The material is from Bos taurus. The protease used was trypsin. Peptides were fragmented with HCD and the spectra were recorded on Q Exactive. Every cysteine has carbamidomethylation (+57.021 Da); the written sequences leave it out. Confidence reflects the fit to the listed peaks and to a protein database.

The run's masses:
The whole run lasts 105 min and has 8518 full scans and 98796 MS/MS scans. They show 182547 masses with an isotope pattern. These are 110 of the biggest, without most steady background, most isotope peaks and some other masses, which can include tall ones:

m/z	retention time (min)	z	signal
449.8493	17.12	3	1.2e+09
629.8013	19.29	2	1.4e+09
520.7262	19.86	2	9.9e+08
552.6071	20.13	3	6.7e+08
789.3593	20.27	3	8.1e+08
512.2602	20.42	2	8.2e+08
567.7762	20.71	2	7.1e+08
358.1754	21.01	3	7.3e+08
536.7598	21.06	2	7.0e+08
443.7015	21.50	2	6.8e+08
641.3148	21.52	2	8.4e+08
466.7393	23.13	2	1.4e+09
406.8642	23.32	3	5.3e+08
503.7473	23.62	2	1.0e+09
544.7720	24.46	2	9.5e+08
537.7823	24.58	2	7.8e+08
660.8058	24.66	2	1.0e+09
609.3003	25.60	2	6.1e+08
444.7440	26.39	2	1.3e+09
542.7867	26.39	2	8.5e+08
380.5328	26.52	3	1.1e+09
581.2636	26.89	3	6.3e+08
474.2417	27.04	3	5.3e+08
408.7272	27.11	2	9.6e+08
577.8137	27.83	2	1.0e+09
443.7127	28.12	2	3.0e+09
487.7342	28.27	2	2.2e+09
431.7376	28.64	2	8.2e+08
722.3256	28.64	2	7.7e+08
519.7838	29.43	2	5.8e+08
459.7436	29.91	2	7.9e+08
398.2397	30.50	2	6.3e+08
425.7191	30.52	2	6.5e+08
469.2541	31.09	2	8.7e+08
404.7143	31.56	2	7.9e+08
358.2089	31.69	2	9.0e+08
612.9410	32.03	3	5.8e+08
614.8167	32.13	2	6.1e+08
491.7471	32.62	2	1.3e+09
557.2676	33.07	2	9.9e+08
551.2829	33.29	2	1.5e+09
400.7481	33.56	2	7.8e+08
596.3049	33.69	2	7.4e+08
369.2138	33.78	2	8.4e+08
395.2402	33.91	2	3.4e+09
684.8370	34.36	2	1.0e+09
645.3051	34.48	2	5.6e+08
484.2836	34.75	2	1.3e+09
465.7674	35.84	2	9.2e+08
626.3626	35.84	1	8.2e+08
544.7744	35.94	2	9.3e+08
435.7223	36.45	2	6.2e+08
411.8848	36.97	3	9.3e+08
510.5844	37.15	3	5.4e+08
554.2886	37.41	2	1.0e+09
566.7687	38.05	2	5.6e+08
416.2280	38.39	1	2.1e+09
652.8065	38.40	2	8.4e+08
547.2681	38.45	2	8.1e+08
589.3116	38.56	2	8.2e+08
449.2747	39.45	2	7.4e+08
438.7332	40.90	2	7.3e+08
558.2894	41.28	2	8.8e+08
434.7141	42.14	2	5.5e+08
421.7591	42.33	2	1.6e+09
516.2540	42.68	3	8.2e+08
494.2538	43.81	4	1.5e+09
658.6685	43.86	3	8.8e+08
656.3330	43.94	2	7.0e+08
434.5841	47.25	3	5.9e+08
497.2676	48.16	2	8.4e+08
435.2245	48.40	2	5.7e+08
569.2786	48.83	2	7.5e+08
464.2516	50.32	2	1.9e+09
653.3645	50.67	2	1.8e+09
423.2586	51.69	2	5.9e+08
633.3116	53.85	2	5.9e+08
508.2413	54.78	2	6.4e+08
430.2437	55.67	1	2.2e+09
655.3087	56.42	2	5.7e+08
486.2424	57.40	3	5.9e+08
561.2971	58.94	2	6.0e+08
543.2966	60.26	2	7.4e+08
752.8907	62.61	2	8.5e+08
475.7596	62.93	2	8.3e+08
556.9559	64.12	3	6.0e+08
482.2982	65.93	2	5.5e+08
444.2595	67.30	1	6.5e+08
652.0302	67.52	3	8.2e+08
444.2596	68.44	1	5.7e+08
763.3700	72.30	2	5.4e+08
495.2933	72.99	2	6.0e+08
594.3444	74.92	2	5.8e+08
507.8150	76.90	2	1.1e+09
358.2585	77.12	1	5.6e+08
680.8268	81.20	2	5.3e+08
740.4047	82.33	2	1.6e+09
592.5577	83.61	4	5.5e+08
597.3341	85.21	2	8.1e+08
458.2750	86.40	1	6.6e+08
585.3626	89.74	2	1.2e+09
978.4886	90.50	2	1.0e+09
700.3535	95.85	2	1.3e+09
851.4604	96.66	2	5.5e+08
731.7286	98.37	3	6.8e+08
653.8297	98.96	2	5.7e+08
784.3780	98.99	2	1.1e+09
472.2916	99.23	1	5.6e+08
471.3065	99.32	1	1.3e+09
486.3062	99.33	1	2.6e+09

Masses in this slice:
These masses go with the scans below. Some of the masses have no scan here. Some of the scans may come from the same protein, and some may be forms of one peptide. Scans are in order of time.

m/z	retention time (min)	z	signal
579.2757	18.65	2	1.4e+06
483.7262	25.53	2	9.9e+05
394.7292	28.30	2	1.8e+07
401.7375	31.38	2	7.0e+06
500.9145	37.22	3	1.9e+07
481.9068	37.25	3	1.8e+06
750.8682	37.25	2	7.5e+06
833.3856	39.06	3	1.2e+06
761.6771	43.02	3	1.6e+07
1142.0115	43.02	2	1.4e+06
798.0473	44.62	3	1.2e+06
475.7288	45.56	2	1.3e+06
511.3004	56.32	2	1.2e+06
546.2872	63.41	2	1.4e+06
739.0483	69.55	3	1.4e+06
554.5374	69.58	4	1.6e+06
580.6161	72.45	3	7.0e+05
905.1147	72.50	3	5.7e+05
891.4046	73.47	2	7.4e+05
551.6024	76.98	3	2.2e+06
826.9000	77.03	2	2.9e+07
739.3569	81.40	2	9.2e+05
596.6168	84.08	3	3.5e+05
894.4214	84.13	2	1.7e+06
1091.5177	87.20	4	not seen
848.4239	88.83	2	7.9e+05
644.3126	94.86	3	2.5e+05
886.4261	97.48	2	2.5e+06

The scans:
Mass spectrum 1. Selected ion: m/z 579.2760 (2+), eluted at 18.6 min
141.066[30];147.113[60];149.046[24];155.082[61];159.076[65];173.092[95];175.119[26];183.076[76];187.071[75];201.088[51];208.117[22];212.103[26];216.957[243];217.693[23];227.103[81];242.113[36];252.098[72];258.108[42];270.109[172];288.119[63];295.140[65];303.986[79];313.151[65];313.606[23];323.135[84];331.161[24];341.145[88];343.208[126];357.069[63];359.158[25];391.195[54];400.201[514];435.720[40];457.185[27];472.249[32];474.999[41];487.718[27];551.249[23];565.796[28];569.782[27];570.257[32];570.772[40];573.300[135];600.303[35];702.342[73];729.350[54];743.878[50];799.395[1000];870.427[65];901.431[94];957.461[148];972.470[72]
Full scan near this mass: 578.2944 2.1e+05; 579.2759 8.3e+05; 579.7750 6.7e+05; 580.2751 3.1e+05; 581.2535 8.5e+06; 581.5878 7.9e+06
Rank 1: EASAPETEPAR (confidence 99%)
Assignments:
141.066: internal-AS-H2O
159.076: internal-AS
173.092: a2
175.119: y1
183.076: b2-H2O
201.088: b2
227.103: internal-PE
270.109: b3-H2O
288.119: b3
331.161: a4
341.145: b4-H2O
343.208: y3
359.158: b4
391.195: y7-H2O++
400.201: y7++
435.720: y8++
472.249: y4
573.300: y5
702.342: y6
799.395: y7
870.427: y8
957.461: y9

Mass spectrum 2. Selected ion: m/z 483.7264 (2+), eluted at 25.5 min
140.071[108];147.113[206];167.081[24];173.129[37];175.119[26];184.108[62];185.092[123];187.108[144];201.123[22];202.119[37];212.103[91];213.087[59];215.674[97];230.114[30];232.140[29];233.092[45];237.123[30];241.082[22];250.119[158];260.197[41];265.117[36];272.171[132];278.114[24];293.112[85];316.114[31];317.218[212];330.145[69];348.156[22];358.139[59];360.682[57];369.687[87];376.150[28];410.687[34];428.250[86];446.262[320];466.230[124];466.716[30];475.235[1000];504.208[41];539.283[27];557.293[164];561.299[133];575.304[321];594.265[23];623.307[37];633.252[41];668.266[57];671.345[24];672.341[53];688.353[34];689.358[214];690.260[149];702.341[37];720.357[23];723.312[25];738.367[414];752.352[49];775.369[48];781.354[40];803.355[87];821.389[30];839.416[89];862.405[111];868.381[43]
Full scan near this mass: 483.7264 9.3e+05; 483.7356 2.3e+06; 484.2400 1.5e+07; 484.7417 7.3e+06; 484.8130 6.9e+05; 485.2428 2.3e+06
Rank 1: DVESLM[+15.9949]EK (confidence 90%)
Assignments:
147.113: y1
187.108: a2
623.307: y5
688.353: y6-CH4SO
752.352: y6
Looks chimeric with: QTYEEGLK, charge 2, m/z 484.24; its peaks: b2 230.114, y2 260.197, y3 317.218, y4 446.262, y5 575.304, y6 738.367, y7 839.416

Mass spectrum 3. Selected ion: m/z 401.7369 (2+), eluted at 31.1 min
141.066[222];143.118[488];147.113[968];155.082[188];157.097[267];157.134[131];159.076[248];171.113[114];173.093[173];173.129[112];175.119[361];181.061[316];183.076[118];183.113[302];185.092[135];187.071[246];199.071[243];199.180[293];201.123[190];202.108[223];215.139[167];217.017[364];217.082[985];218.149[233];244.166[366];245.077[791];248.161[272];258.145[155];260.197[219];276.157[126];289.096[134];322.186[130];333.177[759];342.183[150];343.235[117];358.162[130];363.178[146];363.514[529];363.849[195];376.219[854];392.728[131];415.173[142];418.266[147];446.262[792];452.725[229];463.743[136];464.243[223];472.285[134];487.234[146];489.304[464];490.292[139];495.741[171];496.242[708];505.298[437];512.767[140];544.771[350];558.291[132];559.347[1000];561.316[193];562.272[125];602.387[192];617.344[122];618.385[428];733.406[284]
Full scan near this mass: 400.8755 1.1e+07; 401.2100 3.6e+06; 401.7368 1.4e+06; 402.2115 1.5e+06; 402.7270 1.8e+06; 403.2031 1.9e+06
Rank 1: EALISAAK (confidence 99%)
Assignments:
147.113: y1
173.093: a2
183.076: b2-H2O
201.123: y2-NH3
218.149: y2
376.219: y4
392.728: p-H2O++
489.304: y5
602.387: y6
Looks chimeric with: ADLSGITK, charge 2, m/z 402.73; its peaks: b2 187.071, y2 248.161, y4 418.266, y5 505.298, y6 618.385, y7 733.406

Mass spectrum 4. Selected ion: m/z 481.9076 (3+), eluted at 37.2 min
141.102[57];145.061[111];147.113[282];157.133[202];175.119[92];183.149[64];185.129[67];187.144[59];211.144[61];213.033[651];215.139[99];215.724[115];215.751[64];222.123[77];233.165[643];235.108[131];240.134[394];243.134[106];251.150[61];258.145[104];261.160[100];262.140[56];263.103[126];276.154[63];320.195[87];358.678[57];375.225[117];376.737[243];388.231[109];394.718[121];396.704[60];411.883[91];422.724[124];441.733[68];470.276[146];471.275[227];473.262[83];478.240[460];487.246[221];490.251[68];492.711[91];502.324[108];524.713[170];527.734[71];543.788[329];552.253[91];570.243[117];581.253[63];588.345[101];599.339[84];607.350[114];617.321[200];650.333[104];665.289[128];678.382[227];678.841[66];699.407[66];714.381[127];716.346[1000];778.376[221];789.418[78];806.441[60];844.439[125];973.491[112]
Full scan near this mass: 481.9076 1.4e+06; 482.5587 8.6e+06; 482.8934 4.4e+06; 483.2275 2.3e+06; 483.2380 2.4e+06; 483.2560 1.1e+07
Rank 1: SGGSGSSEHLDALVK (confidence 40%); else other (confidence 60%)
Assignments:
145.061: b2
147.113: y1
650.333: y13++
678.841: y14++

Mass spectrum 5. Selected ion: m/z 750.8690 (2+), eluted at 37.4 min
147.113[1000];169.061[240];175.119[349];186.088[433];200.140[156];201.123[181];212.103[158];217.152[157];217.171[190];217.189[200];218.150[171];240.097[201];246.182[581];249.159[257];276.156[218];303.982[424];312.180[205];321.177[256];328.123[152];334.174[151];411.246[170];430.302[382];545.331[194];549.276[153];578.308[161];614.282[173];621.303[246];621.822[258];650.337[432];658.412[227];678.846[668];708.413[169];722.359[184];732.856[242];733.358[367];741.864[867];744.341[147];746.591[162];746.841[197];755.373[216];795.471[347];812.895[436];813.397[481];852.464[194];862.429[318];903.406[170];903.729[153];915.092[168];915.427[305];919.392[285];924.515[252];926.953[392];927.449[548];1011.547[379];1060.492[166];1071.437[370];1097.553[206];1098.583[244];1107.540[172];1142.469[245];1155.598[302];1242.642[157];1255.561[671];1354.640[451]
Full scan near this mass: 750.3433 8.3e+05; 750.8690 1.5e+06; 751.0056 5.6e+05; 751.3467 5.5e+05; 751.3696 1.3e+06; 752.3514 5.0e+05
Rank 1: GSGGSGSSEHLDALVK (confidence 99%)
Assignments:
147.113: y1
246.182: y2
328.123: b5-H2O
430.302: y4
545.331: y5
578.308: y11++
621.822: y12++
650.337: y13++
658.412: y6
678.846: y14++
722.359: y15++
741.864: p-H2O++
795.471: y7
924.515: y8
1011.547: y9
1071.437: b12
1098.583: y10
1142.469: b13
1155.598: y11
1242.642: y12
1255.561: b14
1354.640: b15

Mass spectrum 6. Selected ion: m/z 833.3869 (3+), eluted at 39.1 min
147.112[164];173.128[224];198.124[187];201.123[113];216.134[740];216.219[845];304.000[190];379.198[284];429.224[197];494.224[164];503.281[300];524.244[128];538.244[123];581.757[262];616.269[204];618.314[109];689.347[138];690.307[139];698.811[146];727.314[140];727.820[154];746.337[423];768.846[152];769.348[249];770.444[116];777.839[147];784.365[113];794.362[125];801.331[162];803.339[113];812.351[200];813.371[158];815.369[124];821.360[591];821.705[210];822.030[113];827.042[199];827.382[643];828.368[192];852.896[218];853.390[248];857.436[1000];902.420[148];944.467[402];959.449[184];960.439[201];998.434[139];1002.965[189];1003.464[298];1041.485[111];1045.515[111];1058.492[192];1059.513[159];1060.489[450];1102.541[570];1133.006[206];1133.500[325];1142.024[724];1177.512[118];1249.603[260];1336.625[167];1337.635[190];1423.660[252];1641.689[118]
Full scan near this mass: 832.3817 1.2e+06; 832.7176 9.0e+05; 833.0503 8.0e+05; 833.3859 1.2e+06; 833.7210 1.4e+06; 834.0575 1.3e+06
Rank 1: SKYDSNVSGHSSFGTSPAADNLEK (confidence 99%)
Assignments:
147.112: y1
198.124: b2-H2O
216.134: b2
379.198: b3
429.224: y8++
494.224: b4
503.281: y4
538.244: b10++
581.757: b11++
616.269: b12-H2O++
618.314: y5
689.347: y6
690.307: b13-NH3++
698.811: b13++
727.314: b14++
727.820: b14++ isotope
768.846: b15-H2O++
769.348: b15-H2O++ isotope
777.839: b15++
794.362: b7
812.351: b16-H2O++
821.360: b16++
827.382: p-H2O+++
852.896: y17++
853.390: y17++ isotope
857.436: y8
902.420: y18++
944.467: y9
959.449: y19++
998.434: b20++
1002.965: y20++
1003.464: y20++ isotope
1045.515: y10
1060.489: y21++
1102.541: y11
1133.006: y22-H2O++
1133.500: y22-NH3++
1142.024: y22++
1249.603: y12
1336.625: y13
1337.635: y13 isotope
1423.660: y14
1641.689: b16

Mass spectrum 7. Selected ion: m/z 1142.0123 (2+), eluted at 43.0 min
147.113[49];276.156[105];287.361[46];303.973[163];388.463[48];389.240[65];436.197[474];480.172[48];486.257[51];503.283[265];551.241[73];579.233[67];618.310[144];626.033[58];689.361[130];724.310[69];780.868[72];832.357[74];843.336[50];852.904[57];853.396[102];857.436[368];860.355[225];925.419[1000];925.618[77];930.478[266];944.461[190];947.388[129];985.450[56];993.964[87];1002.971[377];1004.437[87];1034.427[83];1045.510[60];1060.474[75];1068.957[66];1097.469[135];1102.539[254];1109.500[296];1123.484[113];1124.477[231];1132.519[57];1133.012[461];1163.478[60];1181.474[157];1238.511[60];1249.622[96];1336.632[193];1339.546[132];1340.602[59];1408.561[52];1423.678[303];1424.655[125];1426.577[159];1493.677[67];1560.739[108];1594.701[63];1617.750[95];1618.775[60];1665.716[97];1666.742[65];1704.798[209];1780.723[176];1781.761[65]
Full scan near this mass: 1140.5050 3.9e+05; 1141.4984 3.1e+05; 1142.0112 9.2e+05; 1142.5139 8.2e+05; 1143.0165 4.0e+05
Against scan 6, this peptide measures about 215.13 Da lighter. The peaks in common include that scan's y10, y11, y12, y13, y14, y17++, y20++ and y21++. Moved by the same mass: that scan's b7 to 579.233 (b5 here), b16 to 1426.577 (b14 here).
Rank 1: YDSNVSGHSSFGTSPAADNLEK (confidence 99%)
Assignments:
147.113: y1
276.156: y2
389.240: y3
480.172: b4
486.257: y4-NH3
503.283: y4
579.233: b5
618.310: y5
780.868: y15++
832.357: a8
843.336: b8-NH3
852.904: y17++
857.436: y8
860.355: b8
944.461: y9
947.388: b9
993.964: y20-H2O++
1002.971: y20++
1004.437: b20++
1034.427: b10
1045.510: y10
1060.474: y21++
1068.957: b21++
1102.539: y11
1133.012: p-H2O++
1163.478: b11-H2O
1181.474: b11
1238.511: b12
1249.622: y12
1336.632: y13
1339.546: b13
1408.561: b14-H2O
1423.678: y14
1426.577: b14
1560.739: y15
1594.701: b16
1617.750: y16
1665.716: b17
1704.798: y17
1780.723: b18

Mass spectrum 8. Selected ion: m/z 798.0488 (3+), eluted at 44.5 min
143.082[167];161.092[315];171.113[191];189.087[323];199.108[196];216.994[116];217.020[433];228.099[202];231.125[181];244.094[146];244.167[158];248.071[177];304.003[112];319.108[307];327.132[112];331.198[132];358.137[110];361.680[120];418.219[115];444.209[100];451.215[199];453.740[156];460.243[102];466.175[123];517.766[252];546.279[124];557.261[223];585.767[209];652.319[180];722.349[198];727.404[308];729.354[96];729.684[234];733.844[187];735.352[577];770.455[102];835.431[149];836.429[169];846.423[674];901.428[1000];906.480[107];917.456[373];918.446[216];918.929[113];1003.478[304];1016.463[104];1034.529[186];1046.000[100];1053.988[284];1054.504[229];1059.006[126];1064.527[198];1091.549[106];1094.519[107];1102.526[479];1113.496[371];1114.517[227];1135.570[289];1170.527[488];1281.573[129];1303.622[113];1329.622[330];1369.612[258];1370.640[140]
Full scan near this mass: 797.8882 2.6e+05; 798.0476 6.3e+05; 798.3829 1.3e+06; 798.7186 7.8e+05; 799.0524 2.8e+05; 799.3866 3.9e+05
Rank 1: STPTGITDHIAQGPDPNTEESPK (confidence 99%)
Assignments:
161.092: a2
189.087: b2
244.167: y2
327.132: internal-DPN
331.198: y3
444.209: b5
451.215: y8++
460.243: y4
557.261: y10++
585.767: y11++
735.352: y21+++
901.428: y8
1003.478: y19++
1016.463: y9
1053.988: y20++
1102.526: y21++
1113.496: y10
1114.517: b22-H2O++
1170.527: y11
1281.573: y12-NH3
1369.612: y13

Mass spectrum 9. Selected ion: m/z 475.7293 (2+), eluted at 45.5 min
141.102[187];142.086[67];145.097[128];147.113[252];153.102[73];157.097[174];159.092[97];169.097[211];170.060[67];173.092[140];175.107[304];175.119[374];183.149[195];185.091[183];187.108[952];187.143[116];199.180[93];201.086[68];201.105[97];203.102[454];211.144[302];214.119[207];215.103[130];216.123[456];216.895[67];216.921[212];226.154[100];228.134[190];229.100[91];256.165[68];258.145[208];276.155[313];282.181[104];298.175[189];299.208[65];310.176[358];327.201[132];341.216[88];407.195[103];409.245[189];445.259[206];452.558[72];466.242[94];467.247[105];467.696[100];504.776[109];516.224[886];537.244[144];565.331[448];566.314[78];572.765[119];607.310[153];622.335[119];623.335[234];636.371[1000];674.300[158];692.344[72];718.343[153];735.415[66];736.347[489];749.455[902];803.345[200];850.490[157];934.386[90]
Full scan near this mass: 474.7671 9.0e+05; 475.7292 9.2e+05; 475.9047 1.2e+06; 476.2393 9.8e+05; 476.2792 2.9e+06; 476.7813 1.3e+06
Relative to scan 2, this peptide measures about 15.99 Da lighter. Recurring here: that scan's y1. Moved by the same mass: that scan's y5 to 607.310, y6 to 736.347.
Rank 1: DVESLMEK (confidence 99%)
Assignments:
147.113: y1
187.108: a2
215.103: b2
258.145: y2-H2O
276.155: y2
407.195: y3
607.310: y5
718.343: y6-H2O
736.347: y6
Looks chimeric with: APLIPMEHCTTR, charge 3, m/z 475.90; its peaks: b2 169.097, y1 175.119, b3 282.181, y4 537.244, y5 674.300, y6 803.345, y7 934.386

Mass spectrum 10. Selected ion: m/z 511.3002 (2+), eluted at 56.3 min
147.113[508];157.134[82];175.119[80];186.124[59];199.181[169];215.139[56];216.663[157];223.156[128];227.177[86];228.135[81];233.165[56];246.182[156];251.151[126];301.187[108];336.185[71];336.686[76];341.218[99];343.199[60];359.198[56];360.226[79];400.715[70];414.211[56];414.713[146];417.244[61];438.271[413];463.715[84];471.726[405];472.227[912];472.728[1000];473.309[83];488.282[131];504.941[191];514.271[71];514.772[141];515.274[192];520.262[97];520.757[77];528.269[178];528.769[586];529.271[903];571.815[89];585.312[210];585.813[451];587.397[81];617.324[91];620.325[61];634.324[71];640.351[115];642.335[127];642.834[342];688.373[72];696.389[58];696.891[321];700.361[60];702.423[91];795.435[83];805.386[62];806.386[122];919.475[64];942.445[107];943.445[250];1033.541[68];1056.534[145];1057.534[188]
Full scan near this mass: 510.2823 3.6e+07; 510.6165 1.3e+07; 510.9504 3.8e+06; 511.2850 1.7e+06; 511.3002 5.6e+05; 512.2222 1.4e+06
Rank 1: LLELDPPPK (confidence 90%)
Assignments:
147.113: y1
199.181: a2
227.177: b2
341.218: y3
438.271: y4
795.435: y7

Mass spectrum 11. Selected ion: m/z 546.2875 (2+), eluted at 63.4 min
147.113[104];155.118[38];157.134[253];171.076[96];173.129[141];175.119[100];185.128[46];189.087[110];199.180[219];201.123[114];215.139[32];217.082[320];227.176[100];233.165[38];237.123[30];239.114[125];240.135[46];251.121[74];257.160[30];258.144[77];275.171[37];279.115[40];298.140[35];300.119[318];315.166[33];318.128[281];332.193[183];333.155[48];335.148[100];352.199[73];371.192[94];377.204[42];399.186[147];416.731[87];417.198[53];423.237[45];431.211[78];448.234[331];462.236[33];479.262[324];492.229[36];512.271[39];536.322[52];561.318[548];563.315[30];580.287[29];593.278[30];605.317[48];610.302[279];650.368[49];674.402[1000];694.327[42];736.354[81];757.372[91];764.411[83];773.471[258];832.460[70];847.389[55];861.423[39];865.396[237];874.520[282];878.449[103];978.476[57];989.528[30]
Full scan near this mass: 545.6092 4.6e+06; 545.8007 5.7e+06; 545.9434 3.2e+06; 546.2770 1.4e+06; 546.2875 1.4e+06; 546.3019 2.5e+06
Rank 1: LLEMLDTEK (confidence 90%)
Assignments:
147.113: y1
199.180: a2
227.176: b2
258.144: y2-H2O
377.204: y3
492.229: y4
605.317: y5
736.354: y6
847.389: y7-H2O
865.396: y7
978.476: y8
Looks chimeric with: TDTVLILCR, charge 2, m/z 545.80; its peaks: y1 175.119, b2 217.082, b3 318.128, y2 335.148, b4 417.198, y3 448.234, y4 561.318, y5 674.402, y6 773.471, y7 874.520

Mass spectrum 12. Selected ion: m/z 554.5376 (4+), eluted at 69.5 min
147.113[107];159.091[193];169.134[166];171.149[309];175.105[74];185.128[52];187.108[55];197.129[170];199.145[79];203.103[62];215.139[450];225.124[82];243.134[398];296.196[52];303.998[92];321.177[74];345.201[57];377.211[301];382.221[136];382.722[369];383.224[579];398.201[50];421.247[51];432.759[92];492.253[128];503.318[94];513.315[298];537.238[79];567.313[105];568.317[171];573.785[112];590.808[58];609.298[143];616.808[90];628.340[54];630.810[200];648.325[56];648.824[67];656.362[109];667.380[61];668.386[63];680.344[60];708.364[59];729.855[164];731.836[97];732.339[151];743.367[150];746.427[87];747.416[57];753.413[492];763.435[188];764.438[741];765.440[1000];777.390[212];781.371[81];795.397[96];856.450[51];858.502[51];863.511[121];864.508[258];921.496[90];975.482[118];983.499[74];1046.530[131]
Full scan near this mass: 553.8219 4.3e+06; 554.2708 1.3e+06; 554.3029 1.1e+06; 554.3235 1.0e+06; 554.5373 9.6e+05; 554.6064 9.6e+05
Rank 1: LHGVRDYAAYNVLDDPQLR (confidence 90%)
Assignments:
492.253: b9++
513.315: y4
573.785: b10++
616.808: y10++
628.340: y5
630.810: b11++
680.344: b12++
743.367: y6
856.450: y7
983.499: b9
Looks chimeric with: HQTLEVSLPPDSPLK, charge 3, m/z 554.30; its peaks: y1 147.113, b5 609.298, y6 656.362, b6 708.364, y7 753.413, b7 795.397

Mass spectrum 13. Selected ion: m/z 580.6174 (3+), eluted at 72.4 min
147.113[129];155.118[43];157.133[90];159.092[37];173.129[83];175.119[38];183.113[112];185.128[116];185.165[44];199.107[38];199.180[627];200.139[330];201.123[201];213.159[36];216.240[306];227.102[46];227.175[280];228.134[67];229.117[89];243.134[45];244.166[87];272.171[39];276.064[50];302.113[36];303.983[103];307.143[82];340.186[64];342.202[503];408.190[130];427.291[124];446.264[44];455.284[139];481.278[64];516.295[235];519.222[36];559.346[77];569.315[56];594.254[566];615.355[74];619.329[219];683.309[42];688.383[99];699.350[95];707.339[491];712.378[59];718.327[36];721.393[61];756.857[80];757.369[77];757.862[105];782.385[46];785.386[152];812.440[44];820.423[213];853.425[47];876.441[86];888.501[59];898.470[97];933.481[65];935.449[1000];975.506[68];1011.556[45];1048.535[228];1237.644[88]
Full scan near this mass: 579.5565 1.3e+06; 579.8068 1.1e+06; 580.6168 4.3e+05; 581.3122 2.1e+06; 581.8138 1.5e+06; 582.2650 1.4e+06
Rank 1: NLDCPELISEFM[+15.9949]KK (confidence 99%)
Assignments:
147.113: y1
200.139: a2
228.134: b2
569.315: y4
619.329: y10++
699.350: y11++
721.393: y6-CH4SO
756.857: y12++
785.386: y6
898.470: y7
1011.556: y8
1237.644: y10
Looks chimeric with: ILDILGETCK, charge 2, m/z 581.31; its peaks: b2 227.175, y2 307.143, b3 342.202, y3 408.190, b4 455.284, y5 594.254, y6 707.339, y7 820.423, y8 935.449, y9 1048.535

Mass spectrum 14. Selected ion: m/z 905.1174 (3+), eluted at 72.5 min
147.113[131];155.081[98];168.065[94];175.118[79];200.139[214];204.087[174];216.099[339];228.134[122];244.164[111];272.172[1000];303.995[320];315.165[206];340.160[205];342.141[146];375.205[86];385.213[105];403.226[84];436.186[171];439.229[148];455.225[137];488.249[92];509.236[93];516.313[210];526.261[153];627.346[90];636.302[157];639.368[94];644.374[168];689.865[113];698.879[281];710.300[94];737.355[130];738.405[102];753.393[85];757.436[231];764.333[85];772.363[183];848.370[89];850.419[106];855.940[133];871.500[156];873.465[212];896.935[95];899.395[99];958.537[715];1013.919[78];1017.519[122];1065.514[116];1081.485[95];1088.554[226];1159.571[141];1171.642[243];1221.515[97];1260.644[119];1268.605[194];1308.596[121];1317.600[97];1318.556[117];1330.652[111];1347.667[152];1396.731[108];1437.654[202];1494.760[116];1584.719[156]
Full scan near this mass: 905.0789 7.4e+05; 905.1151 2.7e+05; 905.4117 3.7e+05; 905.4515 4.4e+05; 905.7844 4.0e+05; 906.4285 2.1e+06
Rank 1: SNGTIALVDDSEDPGANVSNIQLQQK (confidence 90%)
Assignments:
147.113: y1
340.160: internal-PGAN
342.141: b4-H2O
403.226: y3
439.229: internal-PGANV
455.225: b5-H2O
516.313: y4
526.261: b6-H2O
627.346: y5-NH3
644.374: y5
689.865: y13-H2O++
698.879: y13++
738.405: b8-H2O
871.500: y7
958.537: y8
1171.642: y10
1494.760: y14-NH3
Looks chimeric with: SQVFSTAADGQTQVEIK, charge 2, m/z 904.95; its peaks: b2 216.099, b3 315.165, y9 1017.519, y10 1088.554, y12 1260.644, y13 1347.667

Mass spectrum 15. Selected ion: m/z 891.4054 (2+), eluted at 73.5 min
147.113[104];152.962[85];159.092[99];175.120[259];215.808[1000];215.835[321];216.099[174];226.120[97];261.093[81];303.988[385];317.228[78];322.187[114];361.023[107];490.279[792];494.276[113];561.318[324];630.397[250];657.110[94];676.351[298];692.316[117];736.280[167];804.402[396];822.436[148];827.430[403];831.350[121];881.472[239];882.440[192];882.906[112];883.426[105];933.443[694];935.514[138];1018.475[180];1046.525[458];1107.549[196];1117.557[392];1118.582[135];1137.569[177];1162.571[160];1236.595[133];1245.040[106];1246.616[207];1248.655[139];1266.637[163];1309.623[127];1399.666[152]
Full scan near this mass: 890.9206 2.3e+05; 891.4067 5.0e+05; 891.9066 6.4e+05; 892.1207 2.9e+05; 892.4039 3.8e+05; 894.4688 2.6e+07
Rank 1: GDFSEEALEQDAPAFR (confidence 99%)
Assignments:
175.120: y1
322.187: y2
490.279: y4
561.318: y5
676.351: y6
736.280: b7
804.402: y7
831.350: b8-H2O
882.906: p-NH3++
933.443: y8
1046.525: y9
1117.557: y10
1246.616: y11

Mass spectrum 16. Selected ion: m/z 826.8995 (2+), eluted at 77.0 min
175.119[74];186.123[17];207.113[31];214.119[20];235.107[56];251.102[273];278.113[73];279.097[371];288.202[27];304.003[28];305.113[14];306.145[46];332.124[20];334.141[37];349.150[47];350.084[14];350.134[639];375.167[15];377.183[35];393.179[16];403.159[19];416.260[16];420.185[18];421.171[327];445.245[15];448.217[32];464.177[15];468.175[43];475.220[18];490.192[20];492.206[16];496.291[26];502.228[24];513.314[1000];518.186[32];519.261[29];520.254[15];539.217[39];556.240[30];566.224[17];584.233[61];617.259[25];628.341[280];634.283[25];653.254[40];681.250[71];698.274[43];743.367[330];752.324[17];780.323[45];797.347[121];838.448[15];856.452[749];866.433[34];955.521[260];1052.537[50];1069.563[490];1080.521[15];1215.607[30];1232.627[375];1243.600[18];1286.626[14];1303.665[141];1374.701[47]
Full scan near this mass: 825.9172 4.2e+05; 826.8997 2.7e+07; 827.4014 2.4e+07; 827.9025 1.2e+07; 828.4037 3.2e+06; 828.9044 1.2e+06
Against scan 12, this peptide measures about 562.34 Da lighter. Shared peaks include that scan's y4, y5, y6 and y7. Shifted by that mass: that scan's b9 to 421.171 (b4 here).
Rank 1: DYAAYNVLDDPQLR (confidence 99%)
Assignments:
175.119: y1
186.123: internal-NV-CO
207.113: internal-YA-CO
214.119: internal-NV
235.107: internal-YA
251.102: a2
278.113: internal-YN
279.097: b2
288.202: y2
306.145: internal-YAA
332.124: b3-H2O
349.150: internal-AYN
350.134: b3
377.183: internal-YNV
393.179: a4
403.159: b4-H2O
416.260: y3
420.185: internal-AAYN
421.171: b4
448.217: internal-AYNV
496.291: y4-NH3
513.314: y4
556.240: a5
566.224: b5-H2O
584.233: b5
628.341: y5
681.250: b6-NH3
698.274: b6
743.367: y6
780.323: b7-NH3
797.347: b7
838.448: y7-H2O
856.452: y7
955.521: y8
1052.537: y9-NH3
1069.563: y9
1215.607: y10-NH3
1232.627: y10
1286.626: y11-NH3
1303.665: y11
1374.701: y12

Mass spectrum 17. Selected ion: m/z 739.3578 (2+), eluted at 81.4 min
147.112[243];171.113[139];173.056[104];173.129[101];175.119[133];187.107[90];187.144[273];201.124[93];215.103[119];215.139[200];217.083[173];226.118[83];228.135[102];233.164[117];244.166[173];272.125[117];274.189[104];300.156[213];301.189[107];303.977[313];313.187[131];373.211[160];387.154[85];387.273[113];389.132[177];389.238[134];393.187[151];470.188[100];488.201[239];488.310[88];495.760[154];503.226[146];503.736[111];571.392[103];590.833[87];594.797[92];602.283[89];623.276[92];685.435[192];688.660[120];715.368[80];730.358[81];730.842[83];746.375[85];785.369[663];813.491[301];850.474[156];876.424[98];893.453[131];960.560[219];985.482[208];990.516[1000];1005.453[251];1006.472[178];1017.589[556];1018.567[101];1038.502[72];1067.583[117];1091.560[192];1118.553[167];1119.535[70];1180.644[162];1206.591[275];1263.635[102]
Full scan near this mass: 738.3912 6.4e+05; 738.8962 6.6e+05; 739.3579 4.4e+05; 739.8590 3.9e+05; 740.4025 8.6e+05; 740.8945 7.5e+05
Rank 1: GDVDTPFEEVLEK (confidence 99%)
Assignments:
147.112: y1
173.056: b2
272.125: b3
387.154: b4
389.238: y3
470.188: b5-H2O
488.201: b5
488.310: y4
495.760: y8++
594.797: y10-H2O++
602.283: internal-PFEEV
715.368: internal-PFEEVL
730.358: p-H2O++
730.842: p-NH3++
876.424: y7-NH3
893.453: y7
990.516: y8
1091.560: y9
1206.591: y10
Looks chimeric with: EEHVQGPVELLSIPEDAPEK, charge 3, m/z 739.38; its peaks: y3 373.211, b5 623.276, y7 785.369, y9 985.482, b10 1118.553

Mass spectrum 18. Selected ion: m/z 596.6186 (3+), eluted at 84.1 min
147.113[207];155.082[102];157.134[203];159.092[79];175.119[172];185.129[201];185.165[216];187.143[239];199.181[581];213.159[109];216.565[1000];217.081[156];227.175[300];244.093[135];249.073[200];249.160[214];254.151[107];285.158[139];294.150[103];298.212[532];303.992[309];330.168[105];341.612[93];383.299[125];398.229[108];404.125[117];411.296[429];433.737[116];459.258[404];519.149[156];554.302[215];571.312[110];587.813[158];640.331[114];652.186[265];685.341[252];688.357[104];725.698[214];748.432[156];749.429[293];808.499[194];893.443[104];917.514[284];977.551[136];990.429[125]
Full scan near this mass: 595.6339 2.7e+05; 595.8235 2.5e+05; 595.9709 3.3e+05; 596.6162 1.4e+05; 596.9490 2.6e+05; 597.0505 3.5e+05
Rank 1: IIGATDSCGDLMFLM[+15.9949]K (confidence 90%)
Assignments:
147.113: y1
199.181: a2
227.175: b2
294.150: y2
554.302: y4
571.312: b6
640.331: b7-H2O
685.341: y5
990.429: b10

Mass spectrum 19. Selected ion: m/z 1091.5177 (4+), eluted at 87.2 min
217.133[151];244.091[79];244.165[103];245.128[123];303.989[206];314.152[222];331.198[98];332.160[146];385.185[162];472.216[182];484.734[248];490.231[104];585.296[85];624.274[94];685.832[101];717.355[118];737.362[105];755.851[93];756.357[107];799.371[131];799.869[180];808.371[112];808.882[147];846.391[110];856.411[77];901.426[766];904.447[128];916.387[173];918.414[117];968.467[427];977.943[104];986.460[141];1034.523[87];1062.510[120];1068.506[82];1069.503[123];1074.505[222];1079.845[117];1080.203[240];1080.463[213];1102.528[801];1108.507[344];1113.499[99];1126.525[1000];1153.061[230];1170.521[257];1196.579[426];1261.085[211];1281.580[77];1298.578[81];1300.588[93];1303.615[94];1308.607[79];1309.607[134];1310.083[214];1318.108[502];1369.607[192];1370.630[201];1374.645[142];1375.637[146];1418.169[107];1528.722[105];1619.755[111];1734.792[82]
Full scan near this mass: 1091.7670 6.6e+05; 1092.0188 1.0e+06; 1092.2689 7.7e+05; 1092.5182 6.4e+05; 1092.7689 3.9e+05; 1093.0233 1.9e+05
Compared with scan 8, the neutral mass is about 1970.92 Da heavier. Shared peaks include scan 8's y2, y3, y8, y10, y11, y13 and y21++.
Rank 1: EM[+15.9949]LPHYEPIPFSASLNESTPTGITDHIAQGPDPNTEESPK (confidence 98%)
Assignments:
217.133: internal-PF-CO
244.091: internal-NE
244.165: y2
245.128: internal-PF
314.152: internal-PFS-H2O
331.198: y3
332.160: internal-PFS
490.231: internal-PFSAS
624.274: b5
685.832: b11++
737.362: internal-PHYEPI
755.851: b13-H2O++
756.357: b13-H2O++ isotope
799.371: b14-H2O++
799.869: b14-H2O++ isotope
808.371: b14++
901.426: y8
916.387: b7
918.414: y17++
977.943: b17-NH3++
986.460: b17++
1079.845: y31+++
1102.528: y21++
1108.507: b9-H2O
1113.499: y10
1126.525: b9
1153.061: y22++
1170.521: y11
1196.579: y23++
1261.085: y24++
1281.580: y12-NH3
1298.578: y12
1309.607: y25-NH3++
1318.108: y25++
1369.607: y13
1370.630: b11
1374.645: y26++
1418.169: y27++
1528.722: b13
1619.755: y15
1734.792: y16

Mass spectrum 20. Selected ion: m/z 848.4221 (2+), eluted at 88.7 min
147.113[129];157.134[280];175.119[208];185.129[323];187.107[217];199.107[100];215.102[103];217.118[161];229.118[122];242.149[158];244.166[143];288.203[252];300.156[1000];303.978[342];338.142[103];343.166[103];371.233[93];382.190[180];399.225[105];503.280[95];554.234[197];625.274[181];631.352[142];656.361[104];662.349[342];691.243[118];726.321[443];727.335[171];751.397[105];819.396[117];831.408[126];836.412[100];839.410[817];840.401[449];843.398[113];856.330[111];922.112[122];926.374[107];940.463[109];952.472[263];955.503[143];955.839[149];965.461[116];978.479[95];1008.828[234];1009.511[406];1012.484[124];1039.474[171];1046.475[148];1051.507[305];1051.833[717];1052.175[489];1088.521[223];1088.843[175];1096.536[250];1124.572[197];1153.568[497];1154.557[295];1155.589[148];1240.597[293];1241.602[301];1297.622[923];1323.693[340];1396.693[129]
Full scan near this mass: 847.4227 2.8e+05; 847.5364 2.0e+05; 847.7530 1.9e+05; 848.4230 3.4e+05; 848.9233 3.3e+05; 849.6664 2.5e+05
Rank 1: no confident match

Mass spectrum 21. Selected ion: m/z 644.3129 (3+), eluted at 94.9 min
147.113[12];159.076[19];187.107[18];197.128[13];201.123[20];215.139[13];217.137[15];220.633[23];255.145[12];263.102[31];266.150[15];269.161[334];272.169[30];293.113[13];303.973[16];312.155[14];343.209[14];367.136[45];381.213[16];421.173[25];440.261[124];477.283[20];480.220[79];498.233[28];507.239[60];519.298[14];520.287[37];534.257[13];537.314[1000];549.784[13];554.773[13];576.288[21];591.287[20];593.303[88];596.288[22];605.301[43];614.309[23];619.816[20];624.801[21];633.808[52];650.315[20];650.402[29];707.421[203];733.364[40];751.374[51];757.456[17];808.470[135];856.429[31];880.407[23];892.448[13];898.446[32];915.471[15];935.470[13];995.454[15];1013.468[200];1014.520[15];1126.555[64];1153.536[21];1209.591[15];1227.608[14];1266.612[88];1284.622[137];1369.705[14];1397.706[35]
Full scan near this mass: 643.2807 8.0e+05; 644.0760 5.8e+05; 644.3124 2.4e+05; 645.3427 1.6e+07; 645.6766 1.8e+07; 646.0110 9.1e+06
Rank 1: not identified

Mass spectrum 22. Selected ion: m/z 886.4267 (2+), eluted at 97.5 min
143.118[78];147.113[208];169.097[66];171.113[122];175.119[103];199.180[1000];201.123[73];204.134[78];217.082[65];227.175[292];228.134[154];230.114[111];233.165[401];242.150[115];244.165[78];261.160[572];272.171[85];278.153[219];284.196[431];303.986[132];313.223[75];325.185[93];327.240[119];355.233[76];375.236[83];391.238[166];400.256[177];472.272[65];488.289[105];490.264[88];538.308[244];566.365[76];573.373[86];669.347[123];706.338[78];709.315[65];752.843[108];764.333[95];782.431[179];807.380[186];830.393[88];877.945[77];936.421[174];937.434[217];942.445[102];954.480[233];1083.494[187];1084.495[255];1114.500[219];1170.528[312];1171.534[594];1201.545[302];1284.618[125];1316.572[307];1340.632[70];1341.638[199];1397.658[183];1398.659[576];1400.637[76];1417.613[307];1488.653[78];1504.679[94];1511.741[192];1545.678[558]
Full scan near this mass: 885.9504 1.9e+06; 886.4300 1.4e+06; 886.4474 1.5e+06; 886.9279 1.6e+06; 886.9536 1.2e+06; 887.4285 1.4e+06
Relative to scan 18, the neutral mass is about 16.00 Da lighter. Recurring here: that scan's b2 and y1. Moved by the same mass: scan 18's y2 to 278.153, y4 to 538.308, y5 to 669.347.
Rank 1: IIGATDSCGDLMFLMK (confidence 99%)
Assignments:
143.118: internal-IG-CO
147.113: y1
171.113: internal-IG
199.180: a2
217.082: internal-TD
227.175: b2
230.114: internal-GAT
233.165: internal-FL-CO
242.150: internal-IGA
261.160: internal-FL
278.153: y2
284.196: b3
327.240: a4
355.233: b4
391.238: y3
538.308: y4
669.347: y5
709.315: y12++
764.333: y14-H2O++
782.431: y6
954.480: y8
1114.500: y9
1201.545: y10
1316.572: y11
1417.613: y12
1488.653: y13
1545.678: y14

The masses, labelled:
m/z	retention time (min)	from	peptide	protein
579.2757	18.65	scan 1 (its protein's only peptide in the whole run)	EASAPETEPAR	MBLAC1 (rests on one peptide)
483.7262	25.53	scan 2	DVESLM[+15.9949]EK	CCDC91
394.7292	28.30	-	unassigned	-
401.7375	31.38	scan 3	EALISAAK	CCDC91
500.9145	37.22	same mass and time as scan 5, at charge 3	GSGGSGSSEHLDALVK	GLRX5
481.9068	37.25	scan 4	SGGSGSSEHLDALVK (only a guess)	GLRX5, if the peptide is right
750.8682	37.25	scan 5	GSGGSGSSEHLDALVK	GLRX5
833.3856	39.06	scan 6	SKYDSNVSGHSSFGTSPAADNLEK	Ociad1
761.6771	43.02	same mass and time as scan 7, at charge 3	YDSNVSGHSSFGTSPAADNLEK	Ociad1
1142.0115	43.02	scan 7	YDSNVSGHSSFGTSPAADNLEK	Ociad1
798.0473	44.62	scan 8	STPTGITDHIAQGPDPNTEESPK	Ociad1
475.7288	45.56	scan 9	DVESLMEK	CCDC91
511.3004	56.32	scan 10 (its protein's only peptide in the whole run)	LLELDPPPK	CATHL3 (or a close relative) (rests on one peptide)
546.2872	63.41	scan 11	LLEMLDTEK	CCDC91
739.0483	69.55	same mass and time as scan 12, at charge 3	LHGVRDYAAYNVLDDPQLR	GLRX5
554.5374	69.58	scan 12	LHGVRDYAAYNVLDDPQLR	GLRX5
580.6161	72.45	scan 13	NLDCPELISEFM[+15.9949]KK	CBX5
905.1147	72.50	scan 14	SNGTIALVDDSEDPGANVSNIQLQQK	CCDC91
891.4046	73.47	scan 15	GDFSEEALEQDAPAFR	CDC123
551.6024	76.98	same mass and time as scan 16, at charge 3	DYAAYNVLDDPQLR	GLRX5
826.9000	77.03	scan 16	DYAAYNVLDDPQLR	GLRX5
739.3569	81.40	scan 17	GDVDTPFEEVLEK	WFS1
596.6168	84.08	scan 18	IIGATDSCGDLMFLM[+15.9949]K	CBX5
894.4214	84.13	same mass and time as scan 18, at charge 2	IIGATDSCGDLMFLM[+15.9949]K	CBX5
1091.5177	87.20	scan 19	EM[+15.9949]LPHYEPIPFSASLNESTPTGITDHIAQGPDPNTEESPK	Ociad1
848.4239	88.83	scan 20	unassigned	-
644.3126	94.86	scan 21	unassigned	-
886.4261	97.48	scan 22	IIGATDSCGDLMFLMK	CBX5

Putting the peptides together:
- Scans 2, 3, 9, 11 and 14: 4 peptides of Coiled-coil domain containing 91 (CCDC91, A0A3Q1LKF0). These scans cover residues 114-139, 160-167, 260-268 and 303-310 of its 443 residues.
- Scans 5, 12 and 16: 3 peptides of Glutaredoxin-related protein 5, mitochondrial (GLRX5, A6QLZ6). These scans cover residues 36-51 and 80-98 of its 158 residues. Scan 4 may belong here too.
- Scans 6, 7, 8 and 19: 4 peptides of OCIA domain-containing protein 1 (Ociad1, Q5E948). These scans cover residues 132-195 of its 247 residues.
- Scans 13, 18 and 22: 2 peptides of Chromobox 5 (CBX5, A0ABI0NN18). These scans cover residues 56-69 and 126-141 of its 191 residues.